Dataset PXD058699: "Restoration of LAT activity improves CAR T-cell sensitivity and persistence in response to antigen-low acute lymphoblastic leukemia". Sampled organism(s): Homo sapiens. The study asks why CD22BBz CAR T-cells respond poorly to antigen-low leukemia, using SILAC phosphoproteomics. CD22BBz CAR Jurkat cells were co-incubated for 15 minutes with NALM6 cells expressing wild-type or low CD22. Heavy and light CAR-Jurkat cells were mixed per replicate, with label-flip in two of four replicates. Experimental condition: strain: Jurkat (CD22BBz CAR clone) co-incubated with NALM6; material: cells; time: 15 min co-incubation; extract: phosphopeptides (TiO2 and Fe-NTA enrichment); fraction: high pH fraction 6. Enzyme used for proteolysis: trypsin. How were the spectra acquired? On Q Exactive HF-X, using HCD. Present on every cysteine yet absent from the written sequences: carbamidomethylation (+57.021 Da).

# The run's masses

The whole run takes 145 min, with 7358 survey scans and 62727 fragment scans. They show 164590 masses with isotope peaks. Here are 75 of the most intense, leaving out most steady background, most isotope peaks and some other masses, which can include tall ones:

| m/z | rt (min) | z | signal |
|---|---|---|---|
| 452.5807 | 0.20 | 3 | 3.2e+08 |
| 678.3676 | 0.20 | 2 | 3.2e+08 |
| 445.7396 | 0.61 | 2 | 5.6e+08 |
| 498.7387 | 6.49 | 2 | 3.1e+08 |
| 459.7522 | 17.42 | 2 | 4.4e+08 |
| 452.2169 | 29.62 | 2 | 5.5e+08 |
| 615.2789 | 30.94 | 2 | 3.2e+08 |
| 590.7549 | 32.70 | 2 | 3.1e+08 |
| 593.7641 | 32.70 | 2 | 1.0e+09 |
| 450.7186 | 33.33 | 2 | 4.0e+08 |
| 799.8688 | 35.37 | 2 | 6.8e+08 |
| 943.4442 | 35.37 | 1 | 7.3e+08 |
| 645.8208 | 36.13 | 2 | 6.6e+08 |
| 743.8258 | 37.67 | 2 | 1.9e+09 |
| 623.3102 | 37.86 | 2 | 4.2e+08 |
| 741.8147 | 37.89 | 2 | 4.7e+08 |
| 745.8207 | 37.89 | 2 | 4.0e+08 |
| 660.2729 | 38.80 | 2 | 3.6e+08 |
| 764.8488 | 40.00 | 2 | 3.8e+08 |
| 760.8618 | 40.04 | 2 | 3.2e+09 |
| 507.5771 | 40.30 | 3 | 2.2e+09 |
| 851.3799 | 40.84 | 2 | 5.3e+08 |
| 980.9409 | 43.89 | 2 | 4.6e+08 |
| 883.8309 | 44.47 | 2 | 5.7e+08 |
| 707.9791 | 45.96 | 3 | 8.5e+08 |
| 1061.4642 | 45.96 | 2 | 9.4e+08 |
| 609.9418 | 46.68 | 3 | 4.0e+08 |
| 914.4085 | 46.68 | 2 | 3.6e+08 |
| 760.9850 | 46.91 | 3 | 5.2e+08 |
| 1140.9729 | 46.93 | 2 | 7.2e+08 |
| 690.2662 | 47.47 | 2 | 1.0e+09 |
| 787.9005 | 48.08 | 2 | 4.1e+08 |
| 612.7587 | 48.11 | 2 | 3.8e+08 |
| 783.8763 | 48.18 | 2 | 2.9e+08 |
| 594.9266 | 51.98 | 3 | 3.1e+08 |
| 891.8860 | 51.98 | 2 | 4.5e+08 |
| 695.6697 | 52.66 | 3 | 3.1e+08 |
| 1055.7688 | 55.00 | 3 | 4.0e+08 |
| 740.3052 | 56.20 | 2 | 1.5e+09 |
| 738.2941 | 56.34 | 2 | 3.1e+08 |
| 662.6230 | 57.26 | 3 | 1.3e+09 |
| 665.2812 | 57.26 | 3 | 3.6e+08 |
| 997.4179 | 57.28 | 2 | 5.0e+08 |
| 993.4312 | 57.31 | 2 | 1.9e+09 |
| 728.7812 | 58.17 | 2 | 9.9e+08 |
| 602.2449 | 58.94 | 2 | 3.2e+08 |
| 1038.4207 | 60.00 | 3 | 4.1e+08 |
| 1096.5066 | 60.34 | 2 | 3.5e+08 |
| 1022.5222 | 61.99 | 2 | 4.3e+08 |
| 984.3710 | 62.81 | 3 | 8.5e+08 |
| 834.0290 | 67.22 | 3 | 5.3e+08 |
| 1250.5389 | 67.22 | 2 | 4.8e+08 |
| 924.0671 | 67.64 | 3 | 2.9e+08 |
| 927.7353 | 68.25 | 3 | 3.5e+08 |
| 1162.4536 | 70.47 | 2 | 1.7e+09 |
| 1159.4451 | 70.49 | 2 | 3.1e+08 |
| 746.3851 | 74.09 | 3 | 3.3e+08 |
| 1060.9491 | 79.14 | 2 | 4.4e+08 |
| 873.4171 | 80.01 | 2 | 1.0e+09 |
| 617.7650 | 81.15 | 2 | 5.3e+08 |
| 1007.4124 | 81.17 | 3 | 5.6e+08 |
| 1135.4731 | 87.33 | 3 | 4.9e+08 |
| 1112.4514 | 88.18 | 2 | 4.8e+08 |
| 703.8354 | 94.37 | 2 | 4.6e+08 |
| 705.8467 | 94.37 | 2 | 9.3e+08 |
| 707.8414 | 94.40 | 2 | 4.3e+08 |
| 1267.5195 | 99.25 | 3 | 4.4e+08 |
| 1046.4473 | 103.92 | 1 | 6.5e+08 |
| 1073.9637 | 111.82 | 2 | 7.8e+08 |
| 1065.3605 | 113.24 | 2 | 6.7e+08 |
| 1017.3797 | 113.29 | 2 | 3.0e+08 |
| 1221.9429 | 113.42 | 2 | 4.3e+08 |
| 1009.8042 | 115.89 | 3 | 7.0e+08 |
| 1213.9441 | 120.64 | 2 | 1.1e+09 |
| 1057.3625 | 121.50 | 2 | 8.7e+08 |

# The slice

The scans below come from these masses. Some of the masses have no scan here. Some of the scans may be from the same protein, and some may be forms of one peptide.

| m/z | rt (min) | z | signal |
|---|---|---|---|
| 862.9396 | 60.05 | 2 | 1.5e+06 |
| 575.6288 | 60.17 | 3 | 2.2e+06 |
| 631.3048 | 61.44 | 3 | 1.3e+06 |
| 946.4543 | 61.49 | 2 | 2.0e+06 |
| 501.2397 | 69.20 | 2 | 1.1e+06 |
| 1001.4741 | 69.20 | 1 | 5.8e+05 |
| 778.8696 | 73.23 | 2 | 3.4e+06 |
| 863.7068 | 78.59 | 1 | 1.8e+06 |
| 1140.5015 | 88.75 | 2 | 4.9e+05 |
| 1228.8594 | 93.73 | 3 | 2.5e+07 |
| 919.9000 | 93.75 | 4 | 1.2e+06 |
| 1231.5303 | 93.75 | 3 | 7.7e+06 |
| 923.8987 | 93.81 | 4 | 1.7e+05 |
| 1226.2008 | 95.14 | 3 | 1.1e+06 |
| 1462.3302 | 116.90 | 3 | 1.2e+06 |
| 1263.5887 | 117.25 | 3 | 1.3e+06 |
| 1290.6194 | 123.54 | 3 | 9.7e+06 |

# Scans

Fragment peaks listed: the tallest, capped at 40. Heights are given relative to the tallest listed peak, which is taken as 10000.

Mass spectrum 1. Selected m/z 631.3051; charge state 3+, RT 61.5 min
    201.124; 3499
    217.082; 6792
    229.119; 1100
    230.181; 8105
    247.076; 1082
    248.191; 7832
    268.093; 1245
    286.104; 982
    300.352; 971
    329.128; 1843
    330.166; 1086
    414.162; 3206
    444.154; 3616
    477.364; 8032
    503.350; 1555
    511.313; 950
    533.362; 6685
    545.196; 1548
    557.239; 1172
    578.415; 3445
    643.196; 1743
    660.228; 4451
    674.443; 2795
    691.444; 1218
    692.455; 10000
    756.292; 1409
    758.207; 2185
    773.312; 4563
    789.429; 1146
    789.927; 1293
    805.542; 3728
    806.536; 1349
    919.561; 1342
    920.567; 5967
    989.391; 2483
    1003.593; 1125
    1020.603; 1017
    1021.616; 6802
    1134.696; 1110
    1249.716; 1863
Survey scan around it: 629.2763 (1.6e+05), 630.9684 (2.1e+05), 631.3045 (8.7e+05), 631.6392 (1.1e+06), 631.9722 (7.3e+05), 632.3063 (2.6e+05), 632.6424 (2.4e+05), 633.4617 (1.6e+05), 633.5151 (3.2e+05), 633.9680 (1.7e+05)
Matched peaks: 248.191 = y2 +PK[Label:2H(4)], 477.364 = y4 +PK[Label:2H(4)], 578.415 = y5 +T, 692.455 = y6 +N, 805.542 = y7 +I, 920.567 = y8 +D, 1021.616 = y9 +T, 511.313 = y9 2+, 1134.696 = y10 +I, 1249.716 = y11 +D, 217.082 = b2 +SE, 758.207 = b6, 230.181 = y2-H2O, 674.443 = y6-H2O, 789.429 = y14-H3PO4 2+, 286.104 = b3-H3PO4, 414.162 = b4-H3PO4, 660.228 = b6-H3PO4, 773.312 = b7-H3PO4, 989.391 = b9-H3PO4, 201.124 = internal DI-CO, 229.119 = internal DI, 247.076 = internal MD, 330.166 = internal DIT, 789.927 = y14-H3PO4 2+ M+1
Best match: SES[Phospho]QMDITDINTPK[Label:2H(4)]PK[Label:2H(4)], 95%
From: Neprilysin (MME, P08473)

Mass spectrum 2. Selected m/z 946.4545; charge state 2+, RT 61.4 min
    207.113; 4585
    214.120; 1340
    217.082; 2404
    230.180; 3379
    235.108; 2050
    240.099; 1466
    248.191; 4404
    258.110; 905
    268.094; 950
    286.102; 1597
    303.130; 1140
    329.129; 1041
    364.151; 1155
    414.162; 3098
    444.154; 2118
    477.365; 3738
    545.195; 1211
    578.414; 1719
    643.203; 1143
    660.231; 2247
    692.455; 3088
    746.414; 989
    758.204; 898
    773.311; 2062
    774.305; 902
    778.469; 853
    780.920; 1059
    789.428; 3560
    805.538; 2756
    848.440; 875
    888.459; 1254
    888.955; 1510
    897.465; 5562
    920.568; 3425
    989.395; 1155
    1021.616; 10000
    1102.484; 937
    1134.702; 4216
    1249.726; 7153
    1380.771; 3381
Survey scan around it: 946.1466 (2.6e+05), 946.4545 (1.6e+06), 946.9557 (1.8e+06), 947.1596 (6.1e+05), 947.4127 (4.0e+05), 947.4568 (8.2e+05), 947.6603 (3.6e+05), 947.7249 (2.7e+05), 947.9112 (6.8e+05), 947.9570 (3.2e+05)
Same neutral mass as scan 1, in a different charge state and at about the same time. Shared peaks include scan 1's y4, y5, y6, y7, y8, y9, y10 and y11.
Matched peaks: 248.191 = y2 +PK[Label:2H(4)], 477.365 = y4 +PK[Label:2H(4)], 578.414 = y5 +T, 692.455 = y6 +N, 805.538 = y7 +I, 920.568 = y8 +D, 1021.616 = y9 +T, 1134.702 = y10 +I, 1249.726 = y11 +D, 1380.771 = y12 +M, 217.082 = b2 +SE, 758.204 = b6, 230.180 = y2-H2O, 789.428 = y14-H3PO4 2+, 286.102 = b3-H3PO4, 414.162 = b4-H3PO4, 660.231 = b6-H3PO4, 773.311 = b7-H3PO4, 989.395 = b9-H3PO4, 1102.484 = b10-H3PO4, 897.465 = precursor-H3PO4 2+
Best match: SES[Phospho]QMDITDINTPK[Label:2H(4)]PK[Label:2H(4)], 99%
From: Neprilysin (MME, P08473)

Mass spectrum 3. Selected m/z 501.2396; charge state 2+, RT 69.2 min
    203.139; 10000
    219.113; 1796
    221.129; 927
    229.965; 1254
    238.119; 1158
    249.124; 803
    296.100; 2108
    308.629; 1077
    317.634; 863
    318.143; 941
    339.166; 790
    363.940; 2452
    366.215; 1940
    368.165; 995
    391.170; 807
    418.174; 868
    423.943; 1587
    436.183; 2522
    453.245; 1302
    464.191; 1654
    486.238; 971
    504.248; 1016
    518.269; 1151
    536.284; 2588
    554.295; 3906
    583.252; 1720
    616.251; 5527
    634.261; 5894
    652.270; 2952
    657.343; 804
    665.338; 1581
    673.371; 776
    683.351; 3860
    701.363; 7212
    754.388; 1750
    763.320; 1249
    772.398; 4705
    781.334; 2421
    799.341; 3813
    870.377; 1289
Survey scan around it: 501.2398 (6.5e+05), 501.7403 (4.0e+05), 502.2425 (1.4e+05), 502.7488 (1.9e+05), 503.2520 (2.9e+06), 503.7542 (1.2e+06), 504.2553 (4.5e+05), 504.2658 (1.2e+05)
Matched peaks: 203.139 = y2 +AL, 296.100 = b2 +KS[Phospho], 464.191 = b4 +PA, 652.270 = b6 +ST, 799.341 = b7 +F, 870.377 = b8 +A, 366.215 = b4-H3PO4, 453.245 = b5-H3PO4, 554.295 = b6-H3PO4, 634.261 = b6-H2O, 317.634 = b6-H2O 2+, 701.363 = b7-H3PO4, 781.334 = b7-H2O, 391.170 = b7-H2O 2+, 772.398 = b8-H3PO4, 219.113 = internal FA, 221.129 = internal TF-CO, 249.124 = internal TF, 504.248 = internal PASTF
Best match: KS[Phospho]PASTFAL, 99%
From: LIM domain-binding protein 1 (LDB1, Q86U70)

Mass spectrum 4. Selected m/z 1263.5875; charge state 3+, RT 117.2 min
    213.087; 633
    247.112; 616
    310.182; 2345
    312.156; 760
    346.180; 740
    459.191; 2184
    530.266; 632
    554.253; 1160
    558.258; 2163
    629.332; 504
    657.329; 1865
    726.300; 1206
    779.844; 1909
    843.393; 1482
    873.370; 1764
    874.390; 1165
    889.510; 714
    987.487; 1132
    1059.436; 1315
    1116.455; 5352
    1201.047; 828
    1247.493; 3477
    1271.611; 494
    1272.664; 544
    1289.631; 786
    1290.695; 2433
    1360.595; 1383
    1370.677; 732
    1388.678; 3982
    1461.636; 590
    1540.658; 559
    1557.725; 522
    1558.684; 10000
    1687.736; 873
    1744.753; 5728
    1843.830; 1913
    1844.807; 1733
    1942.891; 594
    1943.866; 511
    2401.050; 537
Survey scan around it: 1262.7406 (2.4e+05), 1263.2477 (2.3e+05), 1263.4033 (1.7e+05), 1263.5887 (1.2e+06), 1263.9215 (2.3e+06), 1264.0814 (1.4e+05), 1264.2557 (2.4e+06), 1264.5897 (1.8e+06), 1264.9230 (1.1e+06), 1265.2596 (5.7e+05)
Matched peaks: 310.182 = y2 +ER[Label:13C(6)], 554.253 = y4 +ED, 726.300 = y6 +GD, 873.370 = y7 +F, 1059.436 = y9 +GE, 1116.455 = y10 +G, 1247.493 = y11 +M, 1360.595 = y12 +L, 1461.636 = y13 +T, 1558.684 = y14 +P, 779.844 = y14 2+, 1687.736 = y15 +E, 1744.753 = y16 +G, 1843.830 = y17 +V, 1942.891 = y18 +V, 2401.050 = y22, 1201.047 = y22 2+, 874.390 = b8, 987.487 = b9 +L, 1289.631 = b12 +SSQ, 1388.678 = b13 +V, 1271.611 = b24 2+, 1540.658 = y14-H2O, 889.510 = b9-H3PO4, 1290.695 = b13-H3PO4, 1370.677 = b13-H2O, 213.087 = internal PD, 247.112 = internal VM[Oxidation], 312.156 = internal VPD, 346.180 = internal VM[Oxidation]V, 459.191 = internal PDVM[Oxidation], 558.258 = internal PDVM[Oxidation]V, 657.329 = internal PDVM[Oxidation]VV
Best match: K[Label:2H(4)]S[Phospho]PASTFALSSQVPDVM[Oxidation]VVGEPTLMGGEFGDEDER[Label:13C(6)], 70% or K[Label:2H(4)]SPAS[Phospho]TFALSSQVPDVM[Oxidation]VVGEPTLMGGEFGDEDER[Label:13C(6)], 20% or K[Label:2H(4)]SPAST[Phospho]FALSSQVPDVM[Oxidation]VVGEPTLMGGEFGDEDER[Label:13C(6)], 10%
Localization is not certain.
From: LIM domain-binding protein 1 (LDB1, Q86U70)

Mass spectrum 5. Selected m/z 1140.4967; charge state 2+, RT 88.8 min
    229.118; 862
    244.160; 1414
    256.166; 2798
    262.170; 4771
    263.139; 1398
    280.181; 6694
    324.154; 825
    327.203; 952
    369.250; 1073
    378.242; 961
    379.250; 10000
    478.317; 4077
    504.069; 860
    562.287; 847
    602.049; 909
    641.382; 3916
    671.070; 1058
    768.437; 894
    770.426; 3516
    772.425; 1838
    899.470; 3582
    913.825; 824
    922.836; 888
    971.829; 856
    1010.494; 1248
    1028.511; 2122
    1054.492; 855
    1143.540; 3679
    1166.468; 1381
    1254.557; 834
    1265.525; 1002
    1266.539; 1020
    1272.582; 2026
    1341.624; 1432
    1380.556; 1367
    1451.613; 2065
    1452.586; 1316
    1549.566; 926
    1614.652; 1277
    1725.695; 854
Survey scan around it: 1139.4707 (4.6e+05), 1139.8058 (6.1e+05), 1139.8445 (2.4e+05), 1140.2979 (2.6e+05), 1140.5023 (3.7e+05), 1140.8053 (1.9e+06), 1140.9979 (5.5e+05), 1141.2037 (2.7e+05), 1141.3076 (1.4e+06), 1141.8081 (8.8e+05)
Matched peaks: 280.181 = y2 +EK[Label:2H(4)], 1549.566 = y13, 256.166 = b3 +AAL, 369.250 = b4 +L, 262.170 = y2-H2O, 1166.468 = y10-H3PO4, 1265.525 = y11-H3PO4, 1380.556 = y12-H3PO4, 1451.613 = y13-H3PO4, 1614.652 = y14-H3PO4, 899.470 = b9-H2O, 1266.539 = y11-H3PO4 M+1
Best match: AALLAQYADVT[Phospho]DEEDEADEK[Label:2H(4)], 90%
From: Coiled-coil domain-containing protein 43 (CCDC43, Q96MW1)

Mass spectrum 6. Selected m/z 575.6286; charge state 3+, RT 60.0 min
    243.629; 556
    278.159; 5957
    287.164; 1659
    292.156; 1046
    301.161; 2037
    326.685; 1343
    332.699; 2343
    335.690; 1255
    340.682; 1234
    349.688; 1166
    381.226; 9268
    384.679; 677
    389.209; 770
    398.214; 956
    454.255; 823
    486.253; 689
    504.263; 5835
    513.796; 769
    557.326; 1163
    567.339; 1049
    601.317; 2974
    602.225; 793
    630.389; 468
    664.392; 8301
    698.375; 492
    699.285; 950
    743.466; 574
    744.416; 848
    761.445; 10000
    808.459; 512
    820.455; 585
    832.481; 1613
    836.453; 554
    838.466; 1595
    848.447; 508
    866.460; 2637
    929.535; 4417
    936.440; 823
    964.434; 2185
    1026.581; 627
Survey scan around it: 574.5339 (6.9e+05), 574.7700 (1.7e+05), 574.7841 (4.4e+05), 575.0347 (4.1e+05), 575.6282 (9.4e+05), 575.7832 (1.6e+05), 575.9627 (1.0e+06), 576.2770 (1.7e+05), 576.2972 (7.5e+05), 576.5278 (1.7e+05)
Matched peaks: 454.255 = y3 +CLR[Label:13C(6)], 567.339 = y4 +I, 664.392 = y5 +P, 332.699 = y5 2+, 761.445 = y6 +P, 381.226 = y6 2+, 832.481 = y7 +A, 929.535 = y8 +P, 1026.581 = y9 +P, 513.796 = y9 2+, 964.434 = b9, 744.416 = y6-NH3, 504.263 = b5-H3PO4, 601.317 = b6-H3PO4, 301.161 = b6-H3PO4 2+, 698.375 = b7-H3PO4, 349.688 = b7-H3PO4 2+, 398.214 = b8-H3PO4 2+, 866.460 = b9-H3PO4, 936.440 = a9
Best match: R[Label:13C(6)]GQSS[Phospho]PPPAPPICLR[Label:13C(6)], 55% or R[Label:13C(6)]GQS[Phospho]SPPPAPPICLR[Label:13C(6)], 40%
Localization is not certain.
From: WD repeat-containing protein 62 (WDR62, O43379)

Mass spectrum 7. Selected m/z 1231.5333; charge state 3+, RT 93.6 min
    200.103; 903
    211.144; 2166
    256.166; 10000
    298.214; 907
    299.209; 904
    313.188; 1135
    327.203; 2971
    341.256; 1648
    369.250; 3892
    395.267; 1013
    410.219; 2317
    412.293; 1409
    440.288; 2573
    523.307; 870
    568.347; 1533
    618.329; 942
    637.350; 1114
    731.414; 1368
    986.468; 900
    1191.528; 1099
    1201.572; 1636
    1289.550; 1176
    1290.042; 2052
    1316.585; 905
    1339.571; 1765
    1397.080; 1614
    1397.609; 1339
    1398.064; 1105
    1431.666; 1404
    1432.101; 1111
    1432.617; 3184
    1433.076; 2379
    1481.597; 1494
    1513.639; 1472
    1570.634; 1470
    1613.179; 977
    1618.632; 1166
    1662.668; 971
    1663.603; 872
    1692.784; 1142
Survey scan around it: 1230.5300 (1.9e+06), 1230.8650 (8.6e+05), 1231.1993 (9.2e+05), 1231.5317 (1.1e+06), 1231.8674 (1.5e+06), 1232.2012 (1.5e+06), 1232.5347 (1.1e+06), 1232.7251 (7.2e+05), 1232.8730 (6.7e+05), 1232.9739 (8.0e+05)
Compared with scan 5, the neutral mass is about 1412.60 Da heavier. The peaks in common include that scan's b3 and b4. Moved by the same mass: scan 5's y2 to 1692.784 (y16 here).
Matched peaks: 410.219 = y4, 523.307 = y5 +I, 637.350 = y6 +N, 986.468 = y9 +TTM[Oxidation], 1201.572 = y12 +SGA, 1316.585 = y13 +D, 1692.784 = y16 +EK[Label:2H(4)]D, 1481.597 = y27 2+, 1662.668 = y30 2+ +AQY, 256.166 = b3 +AAL, 369.250 = b4 +L, 440.288 = b5 +A, 568.347 = b6 +Q, 731.414 = b7 +Y, 1290.042 = b23 2+, 1339.571 = y25-H3PO4 2+, 1397.080 = y26-H3PO4 2+, 1432.617 = y27-H3PO4 2+, 1618.632 = y29-NH3 2+, 341.256 = a4, 412.293 = a5, 200.103 = internal AQ, 298.214 = internal ALL, 313.188 = internal LAQ
Best match: AALLAQYADVT[Phospho]DEEDEADEK[Label:2H(4)]DDSGATTM[Oxidation]NIGSDK[Label:2H(4)], 90%
From: Coiled-coil domain-containing protein 43 (CCDC43, Q96MW1)

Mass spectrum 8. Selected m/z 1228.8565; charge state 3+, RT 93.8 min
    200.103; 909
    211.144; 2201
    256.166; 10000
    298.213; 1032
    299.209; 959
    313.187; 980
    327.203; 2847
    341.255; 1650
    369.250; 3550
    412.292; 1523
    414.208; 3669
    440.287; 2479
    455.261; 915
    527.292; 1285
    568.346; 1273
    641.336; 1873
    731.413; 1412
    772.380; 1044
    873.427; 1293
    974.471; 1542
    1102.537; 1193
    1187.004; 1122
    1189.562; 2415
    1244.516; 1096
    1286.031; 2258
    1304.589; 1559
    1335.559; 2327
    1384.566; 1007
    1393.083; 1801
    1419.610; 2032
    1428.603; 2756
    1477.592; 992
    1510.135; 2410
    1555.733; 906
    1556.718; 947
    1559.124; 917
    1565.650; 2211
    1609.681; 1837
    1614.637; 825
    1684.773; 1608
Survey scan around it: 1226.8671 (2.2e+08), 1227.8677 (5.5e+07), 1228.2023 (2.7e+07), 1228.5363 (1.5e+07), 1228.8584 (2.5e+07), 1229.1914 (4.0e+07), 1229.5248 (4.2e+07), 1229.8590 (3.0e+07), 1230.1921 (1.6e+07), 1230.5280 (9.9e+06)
Matched peaks: 256.166 = b3 +AAL, 369.250 = b4 +L, 440.287 = b5 +A, 568.346 = b6 +Q, 731.413 = b7 +Y, 1335.559 = y25-H3PO4 2+, 341.255 = a4, 412.292 = a5, 200.103 = internal AQ, 298.213 = internal ALL, 313.187 = internal LAQ
Best match: AALLAQYADVTDEEDEADEKDDSGATTM[Oxidation]NIGS[Phospho]DK, 35% or AALLAQYADVTDEEDEADEKDDSGATT[Phospho]M[Oxidation]NIGSDK, 5% or AALLAQYADVTDEEDEADEKDDS[Phospho]GATTM[Oxidation]NIGSDK, 5% or AALLAQYADVTDEEDEADEKDDSGAT[Phospho]TM[Oxidation]NIGSDK, 5%
Localization is not certain.
From: Coiled-coil domain-containing protein 43 (CCDC43, Q96MW1), if the peptide is right

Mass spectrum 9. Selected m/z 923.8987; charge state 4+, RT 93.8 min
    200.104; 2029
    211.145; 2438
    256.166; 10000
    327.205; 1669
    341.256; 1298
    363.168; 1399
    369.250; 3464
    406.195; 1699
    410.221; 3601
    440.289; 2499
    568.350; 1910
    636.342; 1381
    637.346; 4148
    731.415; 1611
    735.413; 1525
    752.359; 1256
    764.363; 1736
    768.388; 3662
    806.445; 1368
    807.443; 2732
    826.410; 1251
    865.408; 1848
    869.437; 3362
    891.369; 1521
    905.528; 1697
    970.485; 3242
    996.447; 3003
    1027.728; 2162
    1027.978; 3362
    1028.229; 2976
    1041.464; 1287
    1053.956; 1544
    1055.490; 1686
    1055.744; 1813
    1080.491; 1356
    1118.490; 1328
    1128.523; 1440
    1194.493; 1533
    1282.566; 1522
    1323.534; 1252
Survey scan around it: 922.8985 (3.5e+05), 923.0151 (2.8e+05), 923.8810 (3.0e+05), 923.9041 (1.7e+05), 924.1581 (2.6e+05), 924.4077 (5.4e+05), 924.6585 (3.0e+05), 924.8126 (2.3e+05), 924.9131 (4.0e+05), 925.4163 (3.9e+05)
Matched peaks: 410.221 = y4, 637.346 = y6 +NI, 1194.493 = y11, 256.166 = b3 +AAL, 369.250 = b4 +L, 440.289 = b5 +A, 568.350 = b6 +Q, 731.415 = b7 +Y, 341.256 = a4, 363.168 = internal AQY
Best match: AALLAQYADVTDEEDEADEK[Label:2H(4)]DDSGAT[Phospho]TM[Oxidation]NIGSDK[Label:2H(4)], 25% or AALLAQYADVTDEEDEADEK[Label:2H(4)]DDS[Phospho]GATTM[Oxidation]NIGSDK[Label:2H(4)], 15% or AALLAQYADVT[Phospho]DEEDEADEK[Label:2H(4)]DDSGATTM[Oxidation]NIGSDK[Label:2H(4)], 10% or AALLAQYADVTDEEDEADEK[Label:2H(4)]DDSGATT[Phospho]M[Oxidation]NIGSDK[Label:2H(4)], 5%
Localization is not certain.
From: Coiled-coil domain-containing protein 43 (CCDC43, Q96MW1), if the peptide is right

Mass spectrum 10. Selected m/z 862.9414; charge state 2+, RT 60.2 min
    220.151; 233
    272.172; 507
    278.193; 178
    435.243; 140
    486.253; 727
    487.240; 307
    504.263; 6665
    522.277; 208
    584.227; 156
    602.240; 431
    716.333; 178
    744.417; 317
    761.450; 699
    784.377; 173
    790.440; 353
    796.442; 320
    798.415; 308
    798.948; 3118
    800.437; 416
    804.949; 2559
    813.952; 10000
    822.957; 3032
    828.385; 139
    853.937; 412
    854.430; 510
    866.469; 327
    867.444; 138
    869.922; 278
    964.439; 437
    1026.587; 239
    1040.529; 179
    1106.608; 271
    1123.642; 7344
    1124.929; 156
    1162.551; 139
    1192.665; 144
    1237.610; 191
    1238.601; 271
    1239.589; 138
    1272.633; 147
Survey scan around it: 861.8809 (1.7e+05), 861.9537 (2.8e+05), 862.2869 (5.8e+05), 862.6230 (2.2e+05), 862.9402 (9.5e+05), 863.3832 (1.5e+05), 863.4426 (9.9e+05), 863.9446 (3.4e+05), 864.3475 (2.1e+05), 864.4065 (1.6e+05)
Matched peaks: 761.450 = y6, 1026.587 = y9 +PPA, 1123.642 = y10 +P, 220.151 = b2 +R[Label:13C(6)]G, 435.243 = b4 +QS, 602.240 = b5 +S[Phospho], 964.439 = b9, 716.333 = b13 2+, 744.417 = y6-NH3, 1106.608 = y10-NH3, 1192.665 = y11-H3PO4, 1272.633 = y11-H2O, 504.263 = b5-H3PO4, 584.227 = b5-H2O, 813.952 = precursor-H3PO4 2+, 853.937 = precursor-H2O 2+, 854.430 = precursor-NH3 2+
Best match: R[Label:13C(6)]GQSS[Phospho]PPPAPPICLR[Label:13C(6)], 90%
From: WD repeat-containing protein 62 (WDR62, O43379)

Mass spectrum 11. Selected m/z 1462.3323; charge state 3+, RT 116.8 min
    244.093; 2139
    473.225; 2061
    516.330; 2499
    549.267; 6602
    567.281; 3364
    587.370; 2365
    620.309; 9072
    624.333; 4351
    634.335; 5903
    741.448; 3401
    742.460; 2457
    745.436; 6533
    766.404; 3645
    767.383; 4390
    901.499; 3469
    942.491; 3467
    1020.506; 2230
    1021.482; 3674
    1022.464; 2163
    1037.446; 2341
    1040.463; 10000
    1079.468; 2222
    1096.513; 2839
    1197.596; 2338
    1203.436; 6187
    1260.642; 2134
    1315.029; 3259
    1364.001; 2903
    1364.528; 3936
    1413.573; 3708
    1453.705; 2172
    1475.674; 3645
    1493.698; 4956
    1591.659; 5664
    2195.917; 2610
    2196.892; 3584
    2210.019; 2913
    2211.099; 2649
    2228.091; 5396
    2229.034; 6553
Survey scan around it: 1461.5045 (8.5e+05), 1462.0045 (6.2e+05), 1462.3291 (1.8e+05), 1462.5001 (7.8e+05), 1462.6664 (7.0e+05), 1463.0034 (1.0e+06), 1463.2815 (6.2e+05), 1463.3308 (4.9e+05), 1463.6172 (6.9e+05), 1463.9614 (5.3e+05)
Matched peaks: 634.335 = y5, 1040.463 = y8 +PQT[Phospho], 1591.659 = y13, 1079.468 = y19 2+, 942.491 = y8-H3PO4, 1022.464 = y8-H2O, 1493.698 = y13-H3PO4, 2210.019 = b21-H2O, 567.281 = internal PEGPSV
Best match: FATSLPHFPGCAGPTEDELSLPEGPSVPSSS[Phospho]LPQT[Phospho]PEQEK[Label:2H(4)], 25% or FATSLPHFPGCAGPTEDELSLPEGPSVPSS[Phospho]SLPQT[Phospho]PEQEK[Label:2H(4)], 20% or FATSLPHFPGCAGPTEDELSLPEGPSVPS[Phospho]SSLPQT[Phospho]PEQEK[Label:2H(4)], 15%
Localization is not certain.
From: WD repeat-containing protein 62 (WDR62, O43379), if the peptide is right

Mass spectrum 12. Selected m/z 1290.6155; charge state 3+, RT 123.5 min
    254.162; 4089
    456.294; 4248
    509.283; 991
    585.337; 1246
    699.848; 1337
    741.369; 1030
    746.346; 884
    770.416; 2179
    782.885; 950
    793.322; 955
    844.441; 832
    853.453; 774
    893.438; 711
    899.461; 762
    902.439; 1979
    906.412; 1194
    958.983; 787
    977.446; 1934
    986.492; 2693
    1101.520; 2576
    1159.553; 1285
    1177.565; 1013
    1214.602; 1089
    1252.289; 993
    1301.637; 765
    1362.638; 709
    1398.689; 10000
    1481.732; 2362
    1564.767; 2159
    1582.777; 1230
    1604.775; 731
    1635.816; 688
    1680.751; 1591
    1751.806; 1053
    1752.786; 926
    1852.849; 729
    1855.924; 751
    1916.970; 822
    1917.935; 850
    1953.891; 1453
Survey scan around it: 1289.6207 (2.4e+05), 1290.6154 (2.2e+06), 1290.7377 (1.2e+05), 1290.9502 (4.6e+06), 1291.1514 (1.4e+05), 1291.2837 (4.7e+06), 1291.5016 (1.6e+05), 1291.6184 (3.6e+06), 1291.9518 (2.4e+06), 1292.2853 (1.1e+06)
Matched peaks: 456.294 = y4, 585.337 = y5 +E, 770.416 = y7 +GQ, 899.461 = y8 +E, 986.492 = y9 +S, 1101.520 = y10 +D, 1214.602 = y11 +L, 1301.637 = y12 +S, 1398.689 = y13 +P, 699.848 = y13 2+, 1680.751 = y15 +TT[Phospho], 1751.806 = y16 +A, 1852.849 = y17 +T, 1953.891 = y18 +T, 254.162 = b2 +RP, 793.322 = b7, 906.412 = b8 +L, 977.446 = b9 +A, 1177.565 = b11 +SL, 1362.638 = b13 +GQ, 746.346 = b14 2+ +E, 1604.775 = b15 +L, 902.439 = b17 2+ +QA, 1916.970 = b18 +I, 958.983 = b18 2+, 1481.732 = y14-H3PO4, 741.369 = y14-H3PO4 2+, 1582.777 = y15-H3PO4, 1855.924 = y18-H3PO4, 509.283 = b5-H3PO4, 1159.553 = b11-H2O, 853.453 = b17-H3PO4 2+, 893.438 = b17-H2O 2+
Best match: RPS[Phospho]SVGELASLGQELQAITTATT[Phospho]PSLDSEGQEPALR, 50% or RPSS[Phospho]VGELASLGQELQAITTATT[Phospho]PSLDSEGQEPALR, 50%
Localization is not certain.
From: WD repeat-containing protein 62 (WDR62, O43379)

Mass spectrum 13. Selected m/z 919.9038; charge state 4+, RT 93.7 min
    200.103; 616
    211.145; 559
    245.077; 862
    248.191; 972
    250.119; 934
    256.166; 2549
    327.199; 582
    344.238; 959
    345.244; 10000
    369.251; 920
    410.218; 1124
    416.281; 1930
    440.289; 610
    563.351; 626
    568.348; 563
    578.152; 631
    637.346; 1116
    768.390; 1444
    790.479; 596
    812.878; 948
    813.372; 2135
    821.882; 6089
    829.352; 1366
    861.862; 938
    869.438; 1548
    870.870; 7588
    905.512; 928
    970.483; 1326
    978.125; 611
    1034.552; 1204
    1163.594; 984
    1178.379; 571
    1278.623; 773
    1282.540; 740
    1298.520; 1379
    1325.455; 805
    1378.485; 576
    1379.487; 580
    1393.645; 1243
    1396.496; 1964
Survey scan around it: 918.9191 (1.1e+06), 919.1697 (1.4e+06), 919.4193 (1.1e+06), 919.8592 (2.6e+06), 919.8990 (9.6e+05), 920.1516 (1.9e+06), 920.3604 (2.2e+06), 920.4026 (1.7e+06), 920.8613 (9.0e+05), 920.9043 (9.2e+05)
Matched peaks: 410.218 = y4, 637.346 = y6 +NI, 768.390 = y7 +M, 869.438 = y8 +T, 970.483 = y9 +T, 256.166 = b3 +AAL, 369.251 = b4 +L, 440.289 = b5 +A, 568.348 = b6 +Q
Best match: AALLAQYADVTDEEDEADEK[Label:2H(4)]DDS[Phospho]GATTMNIGSDK[Label:2H(4)], 45% or AALLAQYADVT[Phospho]DEEDEADEK[Label:2H(4)]DDSGATTMNIGSDK[Label:2H(4)], 25% or AALLAQY[Phospho]ADVTDEEDEADEK[Label:2H(4)]DDSGATTMNIGSDK[Label:2H(4)], 20%
Localization is not certain.
From: Coiled-coil domain-containing protein 43 (CCDC43, Q96MW1)

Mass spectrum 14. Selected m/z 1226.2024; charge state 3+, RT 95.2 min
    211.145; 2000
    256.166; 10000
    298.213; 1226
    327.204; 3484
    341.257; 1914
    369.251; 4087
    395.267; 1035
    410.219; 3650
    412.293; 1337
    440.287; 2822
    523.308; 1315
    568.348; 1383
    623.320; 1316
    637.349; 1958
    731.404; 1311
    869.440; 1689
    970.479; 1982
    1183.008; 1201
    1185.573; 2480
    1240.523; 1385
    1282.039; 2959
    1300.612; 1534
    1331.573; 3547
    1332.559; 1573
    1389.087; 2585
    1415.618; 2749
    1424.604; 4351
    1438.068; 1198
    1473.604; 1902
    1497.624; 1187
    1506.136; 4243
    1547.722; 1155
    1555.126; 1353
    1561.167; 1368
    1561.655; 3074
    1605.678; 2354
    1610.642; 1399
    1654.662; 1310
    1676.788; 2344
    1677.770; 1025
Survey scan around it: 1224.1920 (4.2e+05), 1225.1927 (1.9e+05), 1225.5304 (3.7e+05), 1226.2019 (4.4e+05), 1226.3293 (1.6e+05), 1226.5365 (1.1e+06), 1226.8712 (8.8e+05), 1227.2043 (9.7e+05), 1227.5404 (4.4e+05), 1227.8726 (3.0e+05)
Relative to scan 7, the neutral mass is about 15.99 Da lighter. The peaks in common include scan 7's b3, b4, b5, b6, b7, y4, y5 and y6. Moved by the same mass, divided by the ion's charge: that scan's y9 to 970.479, y12 to 1185.573, y13 to 1300.612, y16 to 1676.788, y27 2+ to 1473.604.
Matched peaks: 410.219 = y4, 523.308 = y5 +I, 637.349 = y6 +N, 869.440 = y8 +TM, 970.479 = y9 +T, 1185.573 = y12 +SGA, 1300.612 = y13 +D, 1415.618 = y14 +D, 1547.722 = y15 +K[Label:2H(4)], 1676.788 = y16 +E, 1183.008 = y22 2+, 1240.523 = y23 2+ +D, 1438.068 = y26 2+ +DVT[Phospho], 1473.604 = y27 2+ +A, 1555.126 = y28 2+ +Y, 1654.662 = y30 2+ +AQ, 256.166 = b3 +AAL, 369.251 = b4 +L, 440.287 = b5 +A, 568.348 = b6 +Q, 731.404 = b7 +Y, 1282.039 = y24-H3PO4 2+, 1331.573 = y25-H3PO4 2+, 1389.087 = y26-H3PO4 2+, 1506.136 = y28-H3PO4 2+, 1610.642 = y29-NH3 2+, 1605.678 = y30-H3PO4 2+, 1424.604 = b13-NH3, 341.257 = a4, 412.293 = a5, 298.213 = internal ALL
Best match: AALLAQYADVT[Phospho]DEEDEADEK[Label:2H(4)]DDSGATTMNIGSDK[Label:2H(4)], 99%
From: Coiled-coil domain-containing protein 43 (CCDC43, Q96MW1)

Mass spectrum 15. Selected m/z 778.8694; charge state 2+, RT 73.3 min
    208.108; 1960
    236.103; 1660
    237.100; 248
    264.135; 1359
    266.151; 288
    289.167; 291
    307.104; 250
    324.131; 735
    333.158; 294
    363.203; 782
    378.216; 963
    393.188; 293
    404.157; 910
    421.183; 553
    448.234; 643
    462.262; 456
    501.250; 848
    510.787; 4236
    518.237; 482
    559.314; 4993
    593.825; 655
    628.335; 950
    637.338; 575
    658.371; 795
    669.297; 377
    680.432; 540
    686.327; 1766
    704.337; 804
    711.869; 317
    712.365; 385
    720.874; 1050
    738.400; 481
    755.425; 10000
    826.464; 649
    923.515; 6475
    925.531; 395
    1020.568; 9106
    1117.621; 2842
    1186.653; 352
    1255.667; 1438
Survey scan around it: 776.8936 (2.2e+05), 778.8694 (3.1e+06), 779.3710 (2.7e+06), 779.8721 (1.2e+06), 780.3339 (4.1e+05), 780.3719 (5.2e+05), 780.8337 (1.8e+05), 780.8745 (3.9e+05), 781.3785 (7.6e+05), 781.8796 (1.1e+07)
Matched peaks: 448.234 = y3 +CLR, 658.371 = y5 +PI, 755.425 = y6 +P, 826.464 = y7 +A, 923.515 = y8 +P, 462.262 = y8 2+, 1020.568 = y9 +P, 510.787 = y9 2+, 1117.621 = y10 +P, 559.314 = y10 2+, 686.327 = y12 2+ +SS[Phospho], 738.400 = y6-NH3, 593.825 = y11-H3PO4 2+, 637.338 = y12-H3PO4 2+, 704.337 = b8-H3PO4, 266.151 = internal PPA, 363.203 = internal PPPA
Best match: GQSS[Phospho]PPPAPPICLR, 98%
From: WD repeat-containing protein 62 (WDR62, O43379)

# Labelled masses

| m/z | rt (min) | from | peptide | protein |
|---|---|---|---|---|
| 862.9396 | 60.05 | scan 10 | R[Label:13C(6)]GQSS[Phospho]PPPAPPICLR[Label:13C(6)] | WDR62 |
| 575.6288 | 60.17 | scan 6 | R[Label:13C(6)]GQSS[Phospho]PPPAPPICLR[Label:13C(6)] (site uncertain) | WDR62 |
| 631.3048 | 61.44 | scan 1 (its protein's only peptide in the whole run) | SES[Phospho]QMDITDINTPK[Label:2H(4)]PK[Label:2H(4)] | MME (rests on one peptide) |
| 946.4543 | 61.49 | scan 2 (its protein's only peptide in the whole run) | SES[Phospho]QMDITDINTPK[Label:2H(4)]PK[Label:2H(4)] | MME (rests on one peptide) |
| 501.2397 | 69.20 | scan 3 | KS[Phospho]PASTFAL | LDB1 |
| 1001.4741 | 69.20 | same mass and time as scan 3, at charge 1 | KS[Phospho]PASTFAL | LDB1 |
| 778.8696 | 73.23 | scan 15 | GQSS[Phospho]PPPAPPICLR | WDR62 |
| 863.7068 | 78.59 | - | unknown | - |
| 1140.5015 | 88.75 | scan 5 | AALLAQYADVT[Phospho]DEEDEADEK[Label:2H(4)] | CCDC43 |
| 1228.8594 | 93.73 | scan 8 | AALLAQYADVTDEEDEADEKDDSGATTM[Oxidation]NIGS[Phospho]DK (only a guess) | CCDC43, if the peptide is right |
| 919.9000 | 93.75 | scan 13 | AALLAQYADVTDEEDEADEK[Label:2H(4)]DDS[Phospho]GATTMNIGSDK[Label:2H(4)] (site uncertain) | CCDC43 |
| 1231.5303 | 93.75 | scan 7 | AALLAQYADVT[Phospho]DEEDEADEK[Label:2H(4)]DDSGATTM[Oxidation]NIGSDK[Label:2H(4)] | CCDC43 |
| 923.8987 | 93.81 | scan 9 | AALLAQYADVTDEEDEADEK[Label:2H(4)]DDSGAT[Phospho]TM[Oxidation]NIGSDK[Label:2H(4)] (only a guess) | CCDC43, if the peptide is right |
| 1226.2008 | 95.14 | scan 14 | AALLAQYADVT[Phospho]DEEDEADEK[Label:2H(4)]DDSGATTMNIGSDK[Label:2H(4)] | CCDC43 |
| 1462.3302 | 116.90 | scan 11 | FATSLPHFPGCAGPTEDELSLPEGPSVPSSS[Phospho]LPQT[Phospho]PEQEK[Label:2H(4)] (only a guess) | WDR62, if the peptide is right |
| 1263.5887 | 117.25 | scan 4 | K[Label:2H(4)]S[Phospho]PASTFALSSQVPDVM[Oxidation]VVGEPTLMGGEFGDEDER[Label:13C(6)] (site uncertain) | LDB1 |
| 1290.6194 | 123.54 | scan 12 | RPS[Phospho]SVGELASLGQELQAITTATT[Phospho]PSLDSEGQEPALR (site uncertain) | WDR62 |

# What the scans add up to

- Scans 3 and 4: 2 peptides of LIM domain-binding protein 1 (LDB1, Q86U70). These scans cover residues 322-356 of its 411 residues.
- Scans 5, 7, 13 and 14: 2 peptides of Coiled-coil domain-containing protein 43 (CCDC43, Q96MW1). These scans cover residues 129-162 of its 224 residues. Scans 8 and 9 may belong here too.
- Scans 6, 10, 12 and 15: 3 peptides of WD repeat-containing protein 62 (WDR62, O43379). These scans cover residues 29-43 and 1246-1281 of its 1518 residues. Scan 11 may belong here too.